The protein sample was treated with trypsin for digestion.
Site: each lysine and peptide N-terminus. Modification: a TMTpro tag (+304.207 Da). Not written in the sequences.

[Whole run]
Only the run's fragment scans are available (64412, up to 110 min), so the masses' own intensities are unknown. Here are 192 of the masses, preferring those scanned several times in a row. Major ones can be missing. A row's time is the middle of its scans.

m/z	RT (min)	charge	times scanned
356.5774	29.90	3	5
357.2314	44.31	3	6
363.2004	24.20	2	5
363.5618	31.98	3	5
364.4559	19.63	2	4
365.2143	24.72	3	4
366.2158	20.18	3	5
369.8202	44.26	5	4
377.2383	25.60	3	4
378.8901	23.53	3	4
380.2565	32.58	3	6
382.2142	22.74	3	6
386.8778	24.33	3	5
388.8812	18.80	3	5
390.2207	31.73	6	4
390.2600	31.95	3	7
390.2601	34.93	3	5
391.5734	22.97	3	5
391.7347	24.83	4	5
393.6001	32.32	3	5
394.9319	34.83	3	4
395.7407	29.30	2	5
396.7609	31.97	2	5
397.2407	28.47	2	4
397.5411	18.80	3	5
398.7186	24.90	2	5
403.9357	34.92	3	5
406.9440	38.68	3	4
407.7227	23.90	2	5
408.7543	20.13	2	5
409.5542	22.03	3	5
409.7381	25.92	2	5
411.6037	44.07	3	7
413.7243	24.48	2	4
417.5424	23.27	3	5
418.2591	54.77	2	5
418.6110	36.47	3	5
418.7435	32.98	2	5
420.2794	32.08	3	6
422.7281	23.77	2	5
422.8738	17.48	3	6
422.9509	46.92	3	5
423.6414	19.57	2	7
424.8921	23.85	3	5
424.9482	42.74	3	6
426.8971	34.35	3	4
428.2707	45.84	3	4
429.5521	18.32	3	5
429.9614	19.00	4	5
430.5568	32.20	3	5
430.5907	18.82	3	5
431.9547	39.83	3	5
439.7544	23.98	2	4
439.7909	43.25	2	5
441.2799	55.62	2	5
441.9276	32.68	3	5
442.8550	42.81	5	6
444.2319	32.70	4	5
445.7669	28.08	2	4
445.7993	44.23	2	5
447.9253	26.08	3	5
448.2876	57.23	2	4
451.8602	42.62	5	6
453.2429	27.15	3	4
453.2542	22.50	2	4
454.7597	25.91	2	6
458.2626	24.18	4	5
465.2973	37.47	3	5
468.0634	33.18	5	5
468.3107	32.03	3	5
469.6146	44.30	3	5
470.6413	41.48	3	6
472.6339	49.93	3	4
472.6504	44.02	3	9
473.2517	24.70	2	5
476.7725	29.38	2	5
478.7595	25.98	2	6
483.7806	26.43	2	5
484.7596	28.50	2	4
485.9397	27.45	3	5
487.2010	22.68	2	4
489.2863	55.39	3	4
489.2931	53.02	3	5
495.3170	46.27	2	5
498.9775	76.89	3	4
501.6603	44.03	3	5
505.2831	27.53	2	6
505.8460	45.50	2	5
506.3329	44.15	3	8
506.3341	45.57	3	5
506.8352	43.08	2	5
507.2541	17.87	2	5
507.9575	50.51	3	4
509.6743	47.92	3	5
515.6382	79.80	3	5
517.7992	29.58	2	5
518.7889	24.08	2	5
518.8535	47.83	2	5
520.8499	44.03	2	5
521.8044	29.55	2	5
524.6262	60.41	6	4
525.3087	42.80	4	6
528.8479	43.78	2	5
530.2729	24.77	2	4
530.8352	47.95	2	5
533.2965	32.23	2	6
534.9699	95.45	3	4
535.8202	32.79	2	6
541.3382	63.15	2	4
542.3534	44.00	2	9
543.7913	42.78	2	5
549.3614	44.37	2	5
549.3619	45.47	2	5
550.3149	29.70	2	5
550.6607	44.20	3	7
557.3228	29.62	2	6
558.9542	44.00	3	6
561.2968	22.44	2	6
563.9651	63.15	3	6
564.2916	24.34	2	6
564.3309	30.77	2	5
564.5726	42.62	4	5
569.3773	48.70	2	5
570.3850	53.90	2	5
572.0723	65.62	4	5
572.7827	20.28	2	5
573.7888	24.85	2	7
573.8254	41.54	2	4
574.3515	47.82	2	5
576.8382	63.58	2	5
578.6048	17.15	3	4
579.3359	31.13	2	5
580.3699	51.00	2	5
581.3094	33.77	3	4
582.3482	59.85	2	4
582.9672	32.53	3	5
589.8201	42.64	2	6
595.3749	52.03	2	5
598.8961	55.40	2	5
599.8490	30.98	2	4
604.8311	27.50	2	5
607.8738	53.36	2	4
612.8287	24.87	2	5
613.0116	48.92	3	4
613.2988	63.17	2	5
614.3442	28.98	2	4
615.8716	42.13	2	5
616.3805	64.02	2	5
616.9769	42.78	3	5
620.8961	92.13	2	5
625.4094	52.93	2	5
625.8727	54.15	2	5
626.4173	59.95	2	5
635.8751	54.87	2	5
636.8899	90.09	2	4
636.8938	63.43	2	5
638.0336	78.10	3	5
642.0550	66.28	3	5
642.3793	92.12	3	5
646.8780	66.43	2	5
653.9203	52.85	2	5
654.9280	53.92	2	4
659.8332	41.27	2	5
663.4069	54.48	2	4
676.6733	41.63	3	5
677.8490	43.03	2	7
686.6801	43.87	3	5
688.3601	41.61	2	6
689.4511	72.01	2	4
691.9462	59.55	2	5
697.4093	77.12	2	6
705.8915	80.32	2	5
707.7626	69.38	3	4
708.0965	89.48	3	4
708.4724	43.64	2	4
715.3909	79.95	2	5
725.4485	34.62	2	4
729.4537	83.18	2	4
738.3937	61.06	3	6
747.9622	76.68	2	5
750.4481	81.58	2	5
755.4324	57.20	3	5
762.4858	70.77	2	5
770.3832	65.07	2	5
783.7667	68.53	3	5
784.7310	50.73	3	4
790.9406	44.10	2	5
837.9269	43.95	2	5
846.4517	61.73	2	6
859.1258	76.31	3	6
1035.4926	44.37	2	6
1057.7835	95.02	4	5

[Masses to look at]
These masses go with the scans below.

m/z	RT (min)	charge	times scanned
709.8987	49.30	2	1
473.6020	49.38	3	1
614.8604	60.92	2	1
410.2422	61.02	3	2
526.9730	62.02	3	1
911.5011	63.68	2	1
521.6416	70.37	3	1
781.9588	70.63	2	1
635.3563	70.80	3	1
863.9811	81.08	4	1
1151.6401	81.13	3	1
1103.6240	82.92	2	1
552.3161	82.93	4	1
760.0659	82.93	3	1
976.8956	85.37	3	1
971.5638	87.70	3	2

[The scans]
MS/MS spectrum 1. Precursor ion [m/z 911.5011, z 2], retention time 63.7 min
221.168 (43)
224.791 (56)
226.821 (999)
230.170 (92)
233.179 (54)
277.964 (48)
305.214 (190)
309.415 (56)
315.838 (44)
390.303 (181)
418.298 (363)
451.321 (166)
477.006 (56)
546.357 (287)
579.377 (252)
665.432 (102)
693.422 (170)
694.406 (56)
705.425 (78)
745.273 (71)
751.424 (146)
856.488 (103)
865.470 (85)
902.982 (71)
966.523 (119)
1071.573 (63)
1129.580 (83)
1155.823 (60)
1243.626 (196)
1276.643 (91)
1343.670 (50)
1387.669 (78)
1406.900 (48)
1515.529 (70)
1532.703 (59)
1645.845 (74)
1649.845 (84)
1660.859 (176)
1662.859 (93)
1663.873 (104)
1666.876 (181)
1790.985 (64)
Explained peaks:
m/z 451.321: y1+ +K
m/z 579.377: y2+ +Q
m/z 694.406: y3+ +D
m/z 751.424: y4+ +G
m/z 865.470: y5+ +N
m/z 966.523: y6+ +T
m/z 1129.580: y7+ +Y
m/z 1276.643: y8+ +F
m/z 418.298: b1+ +I
m/z 546.357: b2+ +Q
m/z 693.422: b3+ +F
m/z 856.488: b4+ +Y
m/z 1071.573: b6+ +TN
m/z 1243.626: b8+ +GD
m/z 1387.669: y9-NH3+
m/z 390.303: a1+
m/z 665.432: a3+
m/z 902.982: precursor-NH3++
m/z 305.214: intact tag
ID: IQFYTNGDQK
ID confidence: 99%

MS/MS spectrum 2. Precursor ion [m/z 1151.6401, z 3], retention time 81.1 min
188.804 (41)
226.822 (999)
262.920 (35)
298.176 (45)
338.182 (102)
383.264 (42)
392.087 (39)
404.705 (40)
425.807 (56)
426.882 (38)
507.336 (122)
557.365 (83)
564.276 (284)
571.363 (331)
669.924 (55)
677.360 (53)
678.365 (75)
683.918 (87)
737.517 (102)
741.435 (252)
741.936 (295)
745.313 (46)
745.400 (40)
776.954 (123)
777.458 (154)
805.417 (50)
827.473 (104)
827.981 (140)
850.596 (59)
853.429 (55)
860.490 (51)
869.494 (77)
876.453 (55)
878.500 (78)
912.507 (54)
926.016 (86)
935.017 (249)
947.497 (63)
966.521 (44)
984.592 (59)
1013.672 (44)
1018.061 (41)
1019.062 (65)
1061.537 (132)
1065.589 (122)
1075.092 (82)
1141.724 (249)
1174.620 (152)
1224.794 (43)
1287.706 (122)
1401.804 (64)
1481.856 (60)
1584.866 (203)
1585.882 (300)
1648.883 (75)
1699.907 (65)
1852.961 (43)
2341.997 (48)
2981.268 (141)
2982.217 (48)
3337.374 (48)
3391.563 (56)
Explained peaks:
m/z 338.182: y2+ +YR
m/z 564.276: y4+ +PE
m/z 677.360: y5+ +I
m/z 805.417: y6+ +Q
m/z 876.453: y7+ +A
m/z 947.497: y8+ +A
m/z 1061.537: y9+ +N
m/z 1174.620: y10+ +L
m/z 1287.706: y11+ +I
m/z 1584.866: y14+ +PSL
m/z 737.517: b1+ +K
m/z 850.596: b2+ +L
m/z 425.807: b2++
m/z 1013.672: b3+ +Y
m/z 507.336: b3++
m/z 1141.724: b4+ +Q
m/z 571.363: b4++
m/z 683.918: b6++ +PQ
m/z 1481.856: b7+ +D
m/z 741.435: b7++
m/z 776.954: b8++ +A
m/z 827.473: b9++ +T
m/z 935.017: b11++ +TN
m/z 869.494: b10-NH3++
m/z 926.016: b11-H2O++
m/z 1018.061: b13-H2O++
m/z 1075.092: b14-NH3++
m/z 298.176: PSL internal
m/z 741.936: b7++ isotope
m/z 777.458: b8++ isotope
m/z 827.981: b9++ isotope
m/z 1585.882: y14+ isotope
ID: KLYQPQDATTNPSLILNAAQIPEYR
ID confidence: 99%

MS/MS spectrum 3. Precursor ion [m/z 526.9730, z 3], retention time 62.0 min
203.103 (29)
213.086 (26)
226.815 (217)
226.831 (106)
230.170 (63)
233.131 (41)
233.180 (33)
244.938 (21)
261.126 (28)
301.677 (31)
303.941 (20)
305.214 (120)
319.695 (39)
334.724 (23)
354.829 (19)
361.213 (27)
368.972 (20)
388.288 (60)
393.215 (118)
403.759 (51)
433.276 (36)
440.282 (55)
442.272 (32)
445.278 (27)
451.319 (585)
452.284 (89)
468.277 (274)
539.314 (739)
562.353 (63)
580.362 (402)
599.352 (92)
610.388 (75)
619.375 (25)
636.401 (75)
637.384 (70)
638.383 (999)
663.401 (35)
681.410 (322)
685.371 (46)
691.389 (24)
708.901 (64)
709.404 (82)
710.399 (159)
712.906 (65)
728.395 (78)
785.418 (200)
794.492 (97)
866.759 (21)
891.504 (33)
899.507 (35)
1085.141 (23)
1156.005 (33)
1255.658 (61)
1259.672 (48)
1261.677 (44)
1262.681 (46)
Explained peaks:
m/z 451.319: y1+ +K
m/z 580.362: y2+ +E
m/z 681.410: y3+ +T
m/z 794.492: y4+ +L
m/z 468.277: b1+ +Y
m/z 539.314: b2+ +A
m/z 638.383: b3+ +V
m/z 785.418: b4+ +M(+15.99)
m/z 562.353: y2-H2O+
m/z 663.401: y3-H2O+
m/z 440.282: a1+
m/z 610.388: a3+
m/z 233.131: M(+15.99)L-CO internal
m/z 261.126: M(+15.99)L internal
m/z 305.214: intact tag
ID: YAVM(+15.99)LTEK
ID confidence: 99%

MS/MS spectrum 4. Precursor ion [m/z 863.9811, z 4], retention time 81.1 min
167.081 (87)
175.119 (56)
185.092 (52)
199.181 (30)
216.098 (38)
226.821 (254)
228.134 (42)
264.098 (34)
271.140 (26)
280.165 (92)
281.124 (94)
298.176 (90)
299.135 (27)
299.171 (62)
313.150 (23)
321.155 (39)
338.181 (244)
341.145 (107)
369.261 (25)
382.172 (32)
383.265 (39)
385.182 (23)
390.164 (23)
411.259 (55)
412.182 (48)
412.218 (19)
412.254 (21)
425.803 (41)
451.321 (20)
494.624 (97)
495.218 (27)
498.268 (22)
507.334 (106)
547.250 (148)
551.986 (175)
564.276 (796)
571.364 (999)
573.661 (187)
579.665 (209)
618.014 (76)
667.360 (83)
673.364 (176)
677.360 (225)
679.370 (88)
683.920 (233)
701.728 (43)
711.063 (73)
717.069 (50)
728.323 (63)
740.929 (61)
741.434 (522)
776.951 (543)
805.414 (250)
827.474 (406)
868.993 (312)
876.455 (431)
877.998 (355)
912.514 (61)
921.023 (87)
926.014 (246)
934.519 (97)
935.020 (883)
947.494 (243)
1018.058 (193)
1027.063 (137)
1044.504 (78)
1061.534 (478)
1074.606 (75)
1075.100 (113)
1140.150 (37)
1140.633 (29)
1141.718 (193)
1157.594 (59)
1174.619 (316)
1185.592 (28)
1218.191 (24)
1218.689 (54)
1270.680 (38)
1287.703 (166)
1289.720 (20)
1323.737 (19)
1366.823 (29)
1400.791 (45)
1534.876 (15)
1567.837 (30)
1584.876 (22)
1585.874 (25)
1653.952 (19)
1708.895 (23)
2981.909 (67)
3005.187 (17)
The same neutral mass as scan 2, at another charge and at about the same time. The peaks in common include scan 2's y5+, y6+, y7+, y8+, y9+, y10+, y11+ and y14+.
Explained peaks:
m/z 175.119: y1+ +R
m/z 338.181: y2+ +Y
m/z 564.276: y4+ +PE
m/z 677.360: y5+ +I
m/z 805.414: y6+ +Q
m/z 876.455: y7+ +A
m/z 947.494: y8+ +A
m/z 1061.534: y9+ +N
m/z 1174.619: y10+ +L
m/z 1287.703: y11+ +I
m/z 1400.791: y12+ +L
m/z 1584.876: y14+ +PS
m/z 369.261: b1++ +K
m/z 425.803: b2++ +L
m/z 507.334: b3++ +Y
m/z 1141.718: b4+ +Q
m/z 571.364: b4++
m/z 1366.823: b6+ +PQ
m/z 683.920: b6++
m/z 741.434: b7++ +D
m/z 776.951: b8++ +A
m/z 1653.952: b9+ +T
m/z 827.474: b9++
m/z 877.998: b10++ +T
m/z 935.020: b11++ +N
m/z 1027.063: b13++ +PS
m/z 1140.150: b15++ +LI
m/z 321.155: y2-NH3+
m/z 547.250: y4-NH3+
m/z 1044.504: y9-NH3+
m/z 1157.594: y10-NH3+
m/z 1270.680: y11-NH3+
m/z 1567.837: y14-NH3+
m/z 1534.876: b8-H2O+
m/z 868.993: b10-H2O++
m/z 926.014: b11-H2O++
m/z 1018.058: b13-H2O++
m/z 1074.606: b14-H2O++
m/z 1075.100: b14-NH3++
m/z 167.081: PS-H2O internal
m/z 185.092: PS internal
m/z 216.098: TN internal
m/z 228.134: LN internal
m/z 271.140: AAQ internal
m/z 280.165: PSL-H2O internal
m/z 281.124: NPS-H2O internal
m/z 298.176: PSL internal
m/z 299.135: NPS internal
m/z 299.171: LNA internal
m/z 313.150: TNP internal
m/z 341.145: PQD internal
m/z 385.182: NAAQ internal
m/z 390.164: PEY internal
m/z 411.259: PSLI internal
m/z 412.182: PQDA internal
m/z 412.218: NPSL internal
m/z 412.254: ILNA internal
m/z 1585.874: y14+ isotope
ID: KLYQPQDATTNPSLILNAAQIPEYR
ID confidence: 99%

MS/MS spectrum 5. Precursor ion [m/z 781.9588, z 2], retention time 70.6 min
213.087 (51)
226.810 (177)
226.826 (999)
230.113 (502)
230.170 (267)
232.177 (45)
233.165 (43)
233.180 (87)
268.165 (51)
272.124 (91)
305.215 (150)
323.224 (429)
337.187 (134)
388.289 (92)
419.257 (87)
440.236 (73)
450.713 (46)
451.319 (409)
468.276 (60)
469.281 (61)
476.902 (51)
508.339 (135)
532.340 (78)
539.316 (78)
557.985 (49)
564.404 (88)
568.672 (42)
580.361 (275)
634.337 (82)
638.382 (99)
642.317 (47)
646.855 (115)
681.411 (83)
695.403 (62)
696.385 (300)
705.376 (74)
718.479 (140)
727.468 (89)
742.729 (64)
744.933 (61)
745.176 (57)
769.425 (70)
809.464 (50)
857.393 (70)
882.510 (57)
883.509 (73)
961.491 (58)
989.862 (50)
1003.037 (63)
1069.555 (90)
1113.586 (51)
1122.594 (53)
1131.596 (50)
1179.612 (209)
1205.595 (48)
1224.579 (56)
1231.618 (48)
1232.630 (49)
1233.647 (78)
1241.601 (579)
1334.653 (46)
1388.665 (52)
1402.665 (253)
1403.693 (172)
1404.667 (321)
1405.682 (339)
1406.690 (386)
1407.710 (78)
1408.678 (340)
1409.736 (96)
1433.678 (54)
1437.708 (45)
Against scan 3, this peptide measures about 15.99 Da lighter. The peaks in common include that scan's b1+, b2+, b3+, y1+, y2+ and y3+. Shifted by that mass: that scan's b4+ to 769.425.
Explained peaks:
m/z 451.319: y1+ +K
m/z 580.361: y2+ +E
m/z 681.411: y3+ +T
m/z 468.276: b1+ +Y
m/z 539.316: b2+ +A
m/z 638.382: b3+ +V
m/z 769.425: b4+ +M
m/z 882.510: b5+ +L
m/z 305.215: intact tag
ID: YAVMLTEK
ID confidence: 90%

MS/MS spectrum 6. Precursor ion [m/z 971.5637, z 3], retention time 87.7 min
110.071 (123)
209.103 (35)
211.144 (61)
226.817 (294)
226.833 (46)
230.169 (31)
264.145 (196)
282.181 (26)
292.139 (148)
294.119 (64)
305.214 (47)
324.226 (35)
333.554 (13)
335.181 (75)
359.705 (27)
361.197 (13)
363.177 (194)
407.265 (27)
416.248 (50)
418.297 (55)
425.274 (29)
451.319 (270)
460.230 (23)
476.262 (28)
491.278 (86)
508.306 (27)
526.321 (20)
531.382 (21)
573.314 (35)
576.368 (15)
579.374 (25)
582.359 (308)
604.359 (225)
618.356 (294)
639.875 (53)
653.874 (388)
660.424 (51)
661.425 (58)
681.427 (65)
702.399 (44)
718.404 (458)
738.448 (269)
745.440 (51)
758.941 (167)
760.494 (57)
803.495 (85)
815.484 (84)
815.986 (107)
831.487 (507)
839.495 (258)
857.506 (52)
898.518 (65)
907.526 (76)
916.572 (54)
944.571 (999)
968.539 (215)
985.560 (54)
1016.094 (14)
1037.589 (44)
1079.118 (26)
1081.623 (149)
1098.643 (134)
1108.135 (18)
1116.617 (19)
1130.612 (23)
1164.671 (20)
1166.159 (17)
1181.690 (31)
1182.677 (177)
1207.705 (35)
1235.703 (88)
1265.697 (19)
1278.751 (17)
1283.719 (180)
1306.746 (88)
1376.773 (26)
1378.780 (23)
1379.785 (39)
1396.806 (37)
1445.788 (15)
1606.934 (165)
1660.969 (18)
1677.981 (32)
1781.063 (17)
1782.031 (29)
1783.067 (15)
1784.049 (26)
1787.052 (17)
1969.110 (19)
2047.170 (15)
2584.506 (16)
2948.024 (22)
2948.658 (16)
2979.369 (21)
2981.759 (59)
Explained peaks:
m/z 451.319: y1+ +K
m/z 582.359: y2+ +M
m/z 681.427: y3+ +V
m/z 738.448: y4+ +G
m/z 839.495: y5+ +T
m/z 968.539: y6+ +E
m/z 1081.623: y7+ +L
m/z 1182.677: y8+ +T
m/z 1283.719: y9+ +T
m/z 1396.806: y10+ +I
m/z 1606.934: y12+ +PL
m/z 1677.981: y13+ +A
m/z 1969.110: y16+ +PGH
m/z 491.278: b2+ +GE
m/z 604.359: b3+ +L
m/z 718.404: b4+ +N
m/z 831.487: b5+ +I
m/z 944.571: b6+ +L
m/z 1098.643: b8+ +PG
m/z 1235.703: b9+ +H
m/z 618.356: b9++
m/z 1306.746: b10+ +A
m/z 653.874: b10++
m/z 702.399: b11++ +P
m/z 758.941: b12++ +L
m/z 815.484: b13++ +I
m/z 1037.589: b17++
m/z 1116.617: b19++ +TG
m/z 1166.159: b20++ +V
m/z 476.262: y6-NH3++
m/z 1265.697: y9-H2O+
m/z 1378.780: y10-H2O+
m/z 1379.785: y10-NH3+
m/z 907.526: b15-H2O++
m/z 1079.118: b18-H2O++
m/z 576.368: a3+
m/z 803.495: a5+
m/z 916.572: a6+
m/z 1207.705: a9+
m/z 1278.751: a10+
m/z 209.103: HA internal
m/z 211.144: LP internal
m/z 282.181: APL internal
m/z 292.139: PGH internal
m/z 324.226: ILP internal
m/z 363.177: PGHA internal
m/z 425.274: PLIT internal
m/z 460.230: PGHAP internal
m/z 526.321: PLITT internal
m/z 573.314: PGHAPL internal
m/z 110.071: imm(H)
m/z 305.214: intact tag
m/z 815.986: b13++ isotope
ID: GELNILPGHAPLITTLETGVMK
ID confidence: 99%

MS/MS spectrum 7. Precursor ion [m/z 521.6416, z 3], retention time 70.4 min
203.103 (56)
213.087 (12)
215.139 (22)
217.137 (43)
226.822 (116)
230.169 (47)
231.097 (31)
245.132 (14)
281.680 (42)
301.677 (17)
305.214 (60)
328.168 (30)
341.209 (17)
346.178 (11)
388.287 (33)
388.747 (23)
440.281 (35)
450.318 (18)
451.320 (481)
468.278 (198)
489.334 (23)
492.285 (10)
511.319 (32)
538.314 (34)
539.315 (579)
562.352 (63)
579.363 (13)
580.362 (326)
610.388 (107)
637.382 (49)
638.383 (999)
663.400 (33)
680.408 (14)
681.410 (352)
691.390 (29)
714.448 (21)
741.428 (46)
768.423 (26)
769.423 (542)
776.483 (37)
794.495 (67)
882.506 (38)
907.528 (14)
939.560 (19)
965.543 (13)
The same neutral mass as scan 5, in a different charge state and at about the same time. Shared peaks include that scan's b1+, b2+, b3+, b4+, b5+, y1+, y2+ and y3+.
Explained peaks:
m/z 451.320: y1+ +K
m/z 580.362: y2+ +E
m/z 681.410: y3+ +T
m/z 341.209: y3++
m/z 794.495: y4+ +L
m/z 468.278: b1+ +Y
m/z 539.315: b2+ +A
m/z 638.383: b3+ +V
m/z 769.423: b4+ +M
m/z 882.506: b5+ +L
m/z 562.352: y2-H2O+
m/z 281.680: y2-H2O++
m/z 663.400: y3-H2O+
m/z 776.483: y4-H2O+
m/z 388.747: y4-H2O++
m/z 907.528: y5-H2O+
m/z 965.543: b6-H2O+
m/z 440.281: a1+
m/z 511.319: a2+
m/z 610.388: a3+
m/z 741.428: a4+
m/z 203.103: TE-CO internal
m/z 213.087: TE-H2O internal
m/z 215.139: LT internal
m/z 217.137: ML-CO internal
m/z 231.097: TE internal
m/z 245.132: ML internal
m/z 328.168: MLT-H2O internal
m/z 346.178: MLT internal
m/z 305.214: intact tag
ID: YAVMLTEK
ID confidence: 99%

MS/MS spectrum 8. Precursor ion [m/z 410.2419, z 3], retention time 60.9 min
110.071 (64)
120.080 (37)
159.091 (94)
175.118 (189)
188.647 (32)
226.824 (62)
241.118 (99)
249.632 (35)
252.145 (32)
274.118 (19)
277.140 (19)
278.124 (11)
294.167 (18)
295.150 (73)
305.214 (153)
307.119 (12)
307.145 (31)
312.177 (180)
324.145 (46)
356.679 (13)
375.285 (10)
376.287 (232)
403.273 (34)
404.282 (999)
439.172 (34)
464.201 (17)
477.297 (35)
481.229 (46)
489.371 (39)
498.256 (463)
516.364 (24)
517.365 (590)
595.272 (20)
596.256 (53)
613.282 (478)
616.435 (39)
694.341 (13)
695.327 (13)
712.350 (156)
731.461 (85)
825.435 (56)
Explained peaks:
m/z 175.118: y1+ +R
m/z 312.177: y2+ +H
m/z 498.256: y3+ +W
m/z 249.632: y3++
m/z 613.282: y4+ +D
m/z 307.145: y4++
m/z 712.350: y5+ +V
m/z 356.679: y5++
m/z 825.435: y6+ +L
m/z 404.282: b1+ +V
m/z 517.365: b2+ +L
m/z 616.435: b3+ +V
m/z 731.461: b4+ +D
m/z 294.167: y2-H2O+
m/z 295.150: y2-NH3+
m/z 481.229: y3-NH3+
m/z 241.118: y3-NH3++
m/z 595.272: y4-H2O+
m/z 596.256: y4-NH3+
m/z 694.341: y5-H2O+
m/z 695.327: y5-NH3+
m/z 376.287: a1+
m/z 489.371: a2+
m/z 324.145: WH internal
m/z 439.172: DWH internal
m/z 110.071: imm(H)
m/z 159.091: imm(W)
m/z 305.214: intact tag
ID: VLVDWHR
ID confidence: 99%

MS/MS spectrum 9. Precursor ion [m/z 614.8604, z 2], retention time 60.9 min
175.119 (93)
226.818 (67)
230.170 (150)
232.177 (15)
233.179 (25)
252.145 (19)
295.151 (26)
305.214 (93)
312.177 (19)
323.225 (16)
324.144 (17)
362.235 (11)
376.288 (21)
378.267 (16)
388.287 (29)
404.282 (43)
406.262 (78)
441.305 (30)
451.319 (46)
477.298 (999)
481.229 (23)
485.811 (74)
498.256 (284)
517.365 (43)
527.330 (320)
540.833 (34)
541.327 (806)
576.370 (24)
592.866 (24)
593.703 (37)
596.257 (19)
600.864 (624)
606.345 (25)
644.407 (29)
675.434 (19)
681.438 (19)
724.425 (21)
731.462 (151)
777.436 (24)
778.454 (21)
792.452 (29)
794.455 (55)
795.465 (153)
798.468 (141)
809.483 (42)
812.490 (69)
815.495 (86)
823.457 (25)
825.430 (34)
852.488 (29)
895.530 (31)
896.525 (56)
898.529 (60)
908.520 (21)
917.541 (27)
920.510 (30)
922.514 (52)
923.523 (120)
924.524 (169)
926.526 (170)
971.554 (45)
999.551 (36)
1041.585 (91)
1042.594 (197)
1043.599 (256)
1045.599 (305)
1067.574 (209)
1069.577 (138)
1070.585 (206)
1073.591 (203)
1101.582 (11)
The same neutral mass as scan 8, at another charge and at about the same time. Shared peaks include that scan's b1+, b2+, b4+, y1+, y2+, y3+ and y6+.
Explained peaks:
m/z 175.119: y1+ +R
m/z 312.177: y2+ +H
m/z 498.256: y3+ +W
m/z 825.430: y6+ +LVD
m/z 404.282: b1+ +V
m/z 517.365: b2+ +L
m/z 731.462: b4+ +VD
m/z 917.541: b5+ +W
m/z 295.151: y2-NH3+
m/z 481.229: y3-NH3+
m/z 596.257: y4-NH3+
m/z 376.288: a1+
m/z 606.345: precursor-NH3++
m/z 305.214: intact tag
ID: VLVDWHR
ID confidence: 90%

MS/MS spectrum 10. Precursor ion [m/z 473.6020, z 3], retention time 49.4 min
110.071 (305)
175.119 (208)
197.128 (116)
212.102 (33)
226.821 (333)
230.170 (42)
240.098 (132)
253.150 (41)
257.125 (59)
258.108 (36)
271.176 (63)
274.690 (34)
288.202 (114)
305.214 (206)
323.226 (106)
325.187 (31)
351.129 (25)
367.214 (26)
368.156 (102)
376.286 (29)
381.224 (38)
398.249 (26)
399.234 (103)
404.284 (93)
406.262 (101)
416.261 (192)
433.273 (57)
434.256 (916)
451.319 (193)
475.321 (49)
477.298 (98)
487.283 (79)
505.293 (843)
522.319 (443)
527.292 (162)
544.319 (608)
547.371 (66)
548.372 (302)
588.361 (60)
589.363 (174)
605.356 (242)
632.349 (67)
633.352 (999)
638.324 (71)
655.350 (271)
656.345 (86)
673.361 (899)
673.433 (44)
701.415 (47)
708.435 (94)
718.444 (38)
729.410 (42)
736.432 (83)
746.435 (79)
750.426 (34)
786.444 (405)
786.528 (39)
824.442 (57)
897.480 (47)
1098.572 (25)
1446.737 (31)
Explained peaks:
m/z 175.119: y1+ +R
m/z 288.202: y2+ +L
m/z 416.261: y3+ +Q
m/z 544.319: y4+ +Q
m/z 673.361: y5+ +E
m/z 786.444: y6+ +I
m/z 434.256: b1+ +E
m/z 505.293: b2+ +A
m/z 633.352: b3+ +Q
m/z 746.435: b4+ +I
m/z 271.176: y2-NH3+
m/z 398.249: y3-H2O+
m/z 399.234: y3-NH3+
m/z 527.292: y4-NH3+
m/z 655.350: y5-H2O+
m/z 897.480: y7-NH3+
m/z 487.283: b2-H2O+
m/z 729.410: b4-NH3+
m/z 406.262: a1+
m/z 477.298: a2+
m/z 605.356: a3+
m/z 718.444: a4+
m/z 240.098: EQ-H2O internal
m/z 257.125: QQ internal
m/z 258.108: EQ internal
m/z 305.214: intact tag
ID: EAQIEQQLR
ID confidence: 99%

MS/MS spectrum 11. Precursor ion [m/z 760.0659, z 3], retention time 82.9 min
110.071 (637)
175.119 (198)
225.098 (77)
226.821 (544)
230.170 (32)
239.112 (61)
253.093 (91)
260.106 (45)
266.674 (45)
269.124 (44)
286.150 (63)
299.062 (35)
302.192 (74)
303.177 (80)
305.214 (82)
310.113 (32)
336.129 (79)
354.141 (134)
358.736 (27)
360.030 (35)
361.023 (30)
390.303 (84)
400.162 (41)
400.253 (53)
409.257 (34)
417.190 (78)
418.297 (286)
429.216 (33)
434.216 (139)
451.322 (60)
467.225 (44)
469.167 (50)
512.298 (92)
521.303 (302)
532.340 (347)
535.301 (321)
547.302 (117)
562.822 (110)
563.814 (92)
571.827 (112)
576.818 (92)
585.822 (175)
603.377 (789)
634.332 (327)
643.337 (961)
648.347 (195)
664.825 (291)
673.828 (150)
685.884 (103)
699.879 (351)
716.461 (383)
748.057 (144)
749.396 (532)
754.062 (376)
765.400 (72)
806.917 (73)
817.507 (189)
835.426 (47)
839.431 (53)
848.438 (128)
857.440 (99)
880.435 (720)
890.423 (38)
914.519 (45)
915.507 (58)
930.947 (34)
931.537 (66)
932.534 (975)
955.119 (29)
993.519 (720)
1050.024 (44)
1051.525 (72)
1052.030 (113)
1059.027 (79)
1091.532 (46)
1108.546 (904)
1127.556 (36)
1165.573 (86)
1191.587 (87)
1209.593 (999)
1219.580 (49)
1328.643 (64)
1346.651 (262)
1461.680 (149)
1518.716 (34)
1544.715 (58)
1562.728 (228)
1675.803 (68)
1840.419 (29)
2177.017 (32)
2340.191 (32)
Explained peaks:
m/z 175.119: y1+ +R
m/z 303.177: y2+ +Q
m/z 434.216: y3+ +M
m/z 547.302: y4+ +L
m/z 648.347: y5+ +T
m/z 749.396: y6+ +T
m/z 880.435: y7+ +M
m/z 993.519: y8+ +L
m/z 1108.546: y9+ +D
m/z 1209.593: y10+ +T
m/z 1346.651: y11+ +H
m/z 673.828: y11++
m/z 1461.680: y12+ +D
m/z 1562.728: y13+ +T
m/z 1675.803: y14+ +L
m/z 930.947: y16++ +NA
m/z 418.297: b1+ +I
m/z 532.340: b2+ +N
m/z 603.377: b3+ +A
m/z 716.461: b4+ +L
m/z 817.507: b5+ +T
m/z 932.534: b6+ +D
m/z 535.301: b7++ +H
m/z 585.822: b8++ +T
m/z 643.337: b9++ +D
m/z 699.879: b10++ +L
m/z 765.400: b11++ +M
m/z 286.150: y2-NH3+
m/z 417.190: y3-NH3+
m/z 1191.587: y10-H2O+
m/z 1328.643: y11-H2O+
m/z 664.825: y11-H2O++
m/z 1544.715: y13-H2O+
m/z 914.519: b6-H2O+
m/z 915.507: b6-NH3+
m/z 576.818: b8-H2O++
m/z 634.332: b9-H2O++
m/z 806.917: b12-H2O++
m/z 857.440: b13-H2O++
m/z 390.303: a1+
m/z 754.062: precursor-H2O+++
m/z 225.098: DH-CO internal
m/z 239.112: HT internal
m/z 253.093: DH internal
m/z 260.106: MQ internal
m/z 336.129: TDH-H2O internal
m/z 354.141: TDH internal
m/z 467.225: LTDH internal
m/z 469.167: DHTD internal
m/z 110.071: imm(H)
m/z 305.214: intact tag
ID: INALTDHTDLMTTLMQR
ID confidence: 99%

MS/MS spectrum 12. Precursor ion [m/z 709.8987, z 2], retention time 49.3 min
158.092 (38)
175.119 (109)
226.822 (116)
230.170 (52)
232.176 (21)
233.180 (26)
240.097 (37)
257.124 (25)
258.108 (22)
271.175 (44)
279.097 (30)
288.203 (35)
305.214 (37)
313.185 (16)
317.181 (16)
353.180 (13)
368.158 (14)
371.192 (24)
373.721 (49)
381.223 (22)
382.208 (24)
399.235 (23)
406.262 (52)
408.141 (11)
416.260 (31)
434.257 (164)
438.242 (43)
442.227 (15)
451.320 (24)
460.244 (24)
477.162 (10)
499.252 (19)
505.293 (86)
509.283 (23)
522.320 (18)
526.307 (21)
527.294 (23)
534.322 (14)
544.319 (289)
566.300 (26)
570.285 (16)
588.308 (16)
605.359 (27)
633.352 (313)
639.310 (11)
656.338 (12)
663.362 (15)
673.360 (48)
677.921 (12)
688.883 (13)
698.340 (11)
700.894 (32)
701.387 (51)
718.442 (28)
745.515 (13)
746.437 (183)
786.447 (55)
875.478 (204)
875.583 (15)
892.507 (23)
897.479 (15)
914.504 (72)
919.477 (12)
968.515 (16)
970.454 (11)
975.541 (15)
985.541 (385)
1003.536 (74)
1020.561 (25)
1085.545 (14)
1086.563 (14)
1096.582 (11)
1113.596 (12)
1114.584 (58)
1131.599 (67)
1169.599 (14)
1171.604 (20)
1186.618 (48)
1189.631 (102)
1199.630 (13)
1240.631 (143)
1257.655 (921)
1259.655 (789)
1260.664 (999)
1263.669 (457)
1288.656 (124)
Same neutral mass as scan 10, at another charge and at about the same time. Shared peaks include scan 10's b3+, b4+, y1+, y2+, y3+, y4+, y5+ and y6+.
Explained peaks:
m/z 175.119: y1+ +R
m/z 288.203: y2+ +L
m/z 416.260: y3+ +Q
m/z 544.319: y4+ +Q
m/z 673.360: y5+ +E
m/z 786.447: y6+ +I
m/z 914.504: y7+ +Q
m/z 985.541: y8+ +A
m/z 434.257: b1+ +E
m/z 505.293: b2+ +A
m/z 633.352: b3+ +Q
m/z 746.437: b4+ +I
m/z 875.478: b5+ +E
m/z 1003.536: b6+ +Q
m/z 1131.599: b7+ +Q
m/z 158.092: y1-NH3+
m/z 271.175: y2-NH3+
m/z 399.235: y3-NH3+
m/z 526.307: y4-H2O+
m/z 527.294: y4-NH3+
m/z 656.338: y5-NH3+
m/z 897.479: y7-NH3+
m/z 968.515: y8-NH3+
m/z 406.262: a1+
m/z 605.359: a3+
m/z 718.442: a4+
m/z 975.541: a6+
m/z 700.894: precursor-H2O++
m/z 701.387: precursor-NH3++
m/z 313.185: AQI internal
m/z 353.180: QIE-H2O internal
m/z 371.192: QIE internal
m/z 442.227: AQIE internal
m/z 499.252: QIEQ internal
m/z 305.214: intact tag
ID: EAQIEQQLR
ID confidence: 99%

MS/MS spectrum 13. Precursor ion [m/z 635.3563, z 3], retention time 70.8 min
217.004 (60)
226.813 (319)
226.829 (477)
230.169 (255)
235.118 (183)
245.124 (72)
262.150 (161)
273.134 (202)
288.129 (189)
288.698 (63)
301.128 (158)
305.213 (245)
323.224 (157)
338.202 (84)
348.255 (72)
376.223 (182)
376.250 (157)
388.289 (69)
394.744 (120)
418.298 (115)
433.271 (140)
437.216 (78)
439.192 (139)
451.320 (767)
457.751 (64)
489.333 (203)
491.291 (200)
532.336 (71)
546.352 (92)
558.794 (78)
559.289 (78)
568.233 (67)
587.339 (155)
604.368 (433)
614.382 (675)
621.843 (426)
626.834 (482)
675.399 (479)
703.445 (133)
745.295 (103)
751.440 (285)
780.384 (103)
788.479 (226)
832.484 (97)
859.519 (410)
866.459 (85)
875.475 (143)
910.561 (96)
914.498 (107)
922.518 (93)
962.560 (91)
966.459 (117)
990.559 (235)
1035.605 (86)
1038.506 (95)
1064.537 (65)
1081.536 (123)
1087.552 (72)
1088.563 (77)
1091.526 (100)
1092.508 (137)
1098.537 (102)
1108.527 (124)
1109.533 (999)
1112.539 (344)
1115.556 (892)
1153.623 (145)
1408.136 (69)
Explained peaks:
m/z 451.320: y1+ +K
m/z 614.382: y2+ +Y
m/z 751.440: y3+ +H
m/z 376.223: y3++
m/z 914.498: y4+ +Y
m/z 457.751: y4++
m/z 558.794: y6++ +AM
m/z 376.250: b1+ +A
m/z 489.333: b2+ +L
m/z 604.368: b3+ +N(+0.98)
m/z 675.399: b4+ +A
m/z 788.479: b5+ +L
m/z 859.519: b6+ +A
m/z 990.559: b7+ +M
m/z 1153.623: b8+ +Y
m/z 587.339: b3-NH3+
m/z 348.255: a1+
m/z 962.560: a7+
m/z 305.213: intact tag
ID: ALN(+0.98)ALAMYHYK
ID confidence: 99%

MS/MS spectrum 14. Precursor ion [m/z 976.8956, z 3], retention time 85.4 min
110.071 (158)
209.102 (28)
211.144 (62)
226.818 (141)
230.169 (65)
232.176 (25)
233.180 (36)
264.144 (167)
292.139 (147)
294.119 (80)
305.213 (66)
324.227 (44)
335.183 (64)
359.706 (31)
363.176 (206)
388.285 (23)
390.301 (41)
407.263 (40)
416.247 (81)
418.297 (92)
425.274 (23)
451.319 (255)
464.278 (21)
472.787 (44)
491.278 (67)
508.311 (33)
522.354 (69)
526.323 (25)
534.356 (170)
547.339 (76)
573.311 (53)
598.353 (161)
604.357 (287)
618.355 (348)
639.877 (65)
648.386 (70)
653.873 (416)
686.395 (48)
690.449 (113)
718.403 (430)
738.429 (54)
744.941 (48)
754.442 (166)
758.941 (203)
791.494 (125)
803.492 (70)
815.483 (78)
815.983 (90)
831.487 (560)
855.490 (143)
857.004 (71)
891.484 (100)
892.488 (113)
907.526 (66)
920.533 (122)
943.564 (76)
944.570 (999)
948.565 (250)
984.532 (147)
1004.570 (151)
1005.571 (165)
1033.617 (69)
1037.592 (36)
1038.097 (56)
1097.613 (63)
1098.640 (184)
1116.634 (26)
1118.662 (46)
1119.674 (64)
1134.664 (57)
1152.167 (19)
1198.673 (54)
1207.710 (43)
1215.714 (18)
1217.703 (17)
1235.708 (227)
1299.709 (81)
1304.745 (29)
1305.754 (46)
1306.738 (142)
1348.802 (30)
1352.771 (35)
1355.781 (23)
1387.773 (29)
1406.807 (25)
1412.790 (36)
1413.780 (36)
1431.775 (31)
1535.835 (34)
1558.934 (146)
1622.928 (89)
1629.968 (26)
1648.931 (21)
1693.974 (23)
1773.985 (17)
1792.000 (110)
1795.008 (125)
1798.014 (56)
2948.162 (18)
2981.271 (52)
Compared with scan 6, this peptide measures about 16.00 Da heavier. Recurring here: that scan's b9++, b10+, b10++, b12++, b13++, b17++, b19++ and y1+. Moved by the same mass: scan 6's y2+ to 598.353, y4+ to 754.442, y5+ to 855.490, y6+ to 984.532, y7+ to 1097.613.
Explained peaks:
m/z 451.319: y1+ +K
m/z 598.353: y2+ +M(+15.99)
m/z 754.442: y4+ +GV
m/z 855.490: y5+ +T
m/z 984.532: y6+ +E
m/z 1097.613: y7+ +L
m/z 1198.673: y8+ +T
m/z 1299.709: y9+ +T
m/z 1412.790: y10+ +I
m/z 1622.928: y12+ +PL
m/z 1693.974: y13+ +A
m/z 491.278: b2+ +GE
m/z 604.357: b3+ +L
m/z 718.403: b4+ +N
m/z 831.487: b5+ +I
m/z 944.570: b6+ +L
m/z 1098.640: b8+ +PG
m/z 1235.708: b9+ +H
m/z 618.355: b9++
m/z 1306.738: b10+ +A
m/z 653.873: b10++
m/z 758.941: b12++ +PL
m/z 1629.968: b13+ +I
m/z 815.483: b13++
m/z 1037.592: b17++
m/z 1116.634: b19++ +TG
m/z 534.356: y2-CH4SO+
m/z 690.449: y4-CH4SO+
m/z 791.494: y5-CH4SO+
m/z 920.533: y6-CH4SO+
m/z 1033.617: y7-CH4SO+
m/z 1134.664: y8-CH4SO+
m/z 1348.802: y10-CH4SO+
m/z 1558.934: y12-CH4SO+
m/z 857.004: b14-H2O++
m/z 907.526: b15-H2O++
m/z 803.492: a5+
m/z 1207.710: a9+
m/z 209.102: HA internal
m/z 211.144: LP internal
m/z 292.139: PGH internal
m/z 324.227: ILP internal
m/z 363.176: PGHA internal
m/z 425.274: PLIT internal
m/z 526.323: PLITT internal
m/z 573.311: PGHAPL internal
m/z 110.071: imm(H)
m/z 305.213: intact tag
m/z 815.983: b13++ isotope
m/z 1038.097: b17++ isotope
ID: GELNILPGHAPLITTLETGVM(+15.99)K
ID confidence: 99%

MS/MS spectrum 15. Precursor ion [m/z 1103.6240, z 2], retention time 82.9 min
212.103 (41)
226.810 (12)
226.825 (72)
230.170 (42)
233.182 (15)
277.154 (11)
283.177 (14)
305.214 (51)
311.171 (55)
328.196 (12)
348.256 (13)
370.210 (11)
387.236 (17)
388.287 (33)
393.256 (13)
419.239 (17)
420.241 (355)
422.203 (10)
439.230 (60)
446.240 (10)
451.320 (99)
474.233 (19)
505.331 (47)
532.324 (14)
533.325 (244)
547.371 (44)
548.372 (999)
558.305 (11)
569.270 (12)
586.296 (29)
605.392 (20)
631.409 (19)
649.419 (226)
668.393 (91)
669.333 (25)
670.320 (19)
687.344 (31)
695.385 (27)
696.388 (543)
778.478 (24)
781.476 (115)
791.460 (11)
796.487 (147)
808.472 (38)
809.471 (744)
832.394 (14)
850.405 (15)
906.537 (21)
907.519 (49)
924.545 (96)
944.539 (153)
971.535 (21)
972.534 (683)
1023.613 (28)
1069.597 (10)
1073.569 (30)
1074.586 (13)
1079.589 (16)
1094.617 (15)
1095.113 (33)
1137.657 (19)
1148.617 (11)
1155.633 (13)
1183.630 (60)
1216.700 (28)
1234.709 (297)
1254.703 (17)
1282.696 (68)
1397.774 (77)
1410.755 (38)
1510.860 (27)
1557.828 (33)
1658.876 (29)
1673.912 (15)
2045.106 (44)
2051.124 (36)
Explained peaks:
m/z 451.320: y1+ +K
m/z 548.372: y2+ +P
m/z 649.419: y3+ +T
m/z 796.487: y4+ +F
m/z 924.545: y5+ +Q
m/z 1023.613: y6+ +V
m/z 1137.657: y7+ +N
m/z 1234.709: y8+ +P
m/z 1397.774: y9+ +Y
m/z 1510.860: y10+ +L
m/z 1673.912: y11+ +Y
m/z 420.241: b1+ +D
m/z 533.325: b2+ +I
m/z 696.388: b3+ +Y
m/z 809.471: b4+ +L
m/z 972.534: b5+ +Y
m/z 1069.597: b6+ +P
m/z 1183.630: b7+ +N
m/z 1282.696: b8+ +V
m/z 1410.755: b9+ +Q
m/z 1557.828: b10+ +F
m/z 1658.876: b11+ +T
m/z 631.409: y3-H2O+
m/z 778.478: y4-H2O+
m/z 906.537: y5-H2O+
m/z 907.519: y5-NH3+
m/z 1216.700: y8-H2O+
m/z 791.460: b4-H2O+
m/z 505.331: a2+
m/z 668.393: a3+
m/z 781.476: a4+
m/z 944.539: a5+
m/z 1155.633: a7+
m/z 1254.703: a8+
m/z 1094.617: precursor-H2O++
m/z 1095.113: precursor-NH3++
m/z 212.103: PN internal
m/z 277.154: IY internal
m/z 311.171: PNV internal
m/z 439.230: PNVQ internal
m/z 474.233: YPNV internal
m/z 586.296: PNVQF internal
m/z 687.344: PNVQFT internal
m/z 305.214: intact tag
ID: DIYLYPNVQFTPK
ID confidence: 99%

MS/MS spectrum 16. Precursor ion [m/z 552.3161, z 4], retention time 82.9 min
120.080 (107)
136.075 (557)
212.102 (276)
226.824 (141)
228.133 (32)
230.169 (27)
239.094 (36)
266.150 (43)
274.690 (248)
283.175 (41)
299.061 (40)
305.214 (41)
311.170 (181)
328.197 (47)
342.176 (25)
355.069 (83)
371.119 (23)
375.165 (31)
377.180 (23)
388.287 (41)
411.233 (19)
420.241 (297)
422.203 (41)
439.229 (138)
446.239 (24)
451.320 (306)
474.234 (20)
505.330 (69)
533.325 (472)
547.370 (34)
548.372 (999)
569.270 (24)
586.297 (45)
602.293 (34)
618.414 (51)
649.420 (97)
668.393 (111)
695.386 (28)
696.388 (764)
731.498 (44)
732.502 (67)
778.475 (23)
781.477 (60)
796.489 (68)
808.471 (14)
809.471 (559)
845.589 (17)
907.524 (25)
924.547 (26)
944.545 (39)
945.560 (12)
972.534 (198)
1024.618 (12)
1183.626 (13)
Same neutral mass as scan 15, in a different charge state and at about the same time. Shared peaks include that scan's b4+, b5+, b7+, y1+, y2+, y3+, y4+ and y5+.
Explained peaks:
m/z 451.320: y1+ +K
m/z 548.372: y2+ +P
m/z 274.690: y2++
m/z 649.420: y3+ +T
m/z 796.489: y4+ +F
m/z 924.547: y5+ +Q
m/z 420.241: b1+ +D
m/z 533.325: b2+ +I
m/z 696.388: b3+ +Y
m/z 809.471: b4+ +L
m/z 972.534: b5+ +Y
m/z 1183.626: b7+ +PN
m/z 778.475: y4-H2O+
m/z 907.524: y5-NH3+
m/z 505.330: a2+
m/z 668.393: a3+
m/z 781.477: a4+
m/z 944.545: a5+
m/z 212.102: PN internal
m/z 228.133: VQ internal
m/z 311.170: PNV internal
m/z 342.176: NVQ internal
m/z 375.165: YPN internal
m/z 377.180: QFT internal
m/z 439.229: PNVQ internal
m/z 474.234: YPNV internal
m/z 586.297: PNVQF internal
m/z 120.080: imm(F)
m/z 136.075: imm(Y)
m/z 305.214: intact tag
ID: DIYLYPNVQFTPK
ID confidence: 99%

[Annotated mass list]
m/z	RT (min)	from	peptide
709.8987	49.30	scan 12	EAQIEQQLR
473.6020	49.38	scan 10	EAQIEQQLR
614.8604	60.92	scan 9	VLVDWHR
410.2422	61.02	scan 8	VLVDWHR
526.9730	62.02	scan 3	YAVM(+15.99)LTEK
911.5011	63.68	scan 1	IQFYTNGDQK
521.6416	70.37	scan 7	YAVMLTEK
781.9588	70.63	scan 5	YAVMLTEK
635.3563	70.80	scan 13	ALN(+0.98)ALAMYHYK
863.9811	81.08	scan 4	KLYQPQDATTNPSLILNAAQIPEYR
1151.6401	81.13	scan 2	KLYQPQDATTNPSLILNAAQIPEYR
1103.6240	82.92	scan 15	DIYLYPNVQFTPK
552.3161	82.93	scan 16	DIYLYPNVQFTPK
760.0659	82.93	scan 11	INALTDHTDLMTTLMQR
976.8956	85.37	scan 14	GELNILPGHAPLITTLETGVM(+15.99)K
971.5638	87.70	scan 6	GELNILPGHAPLITTLETGVMK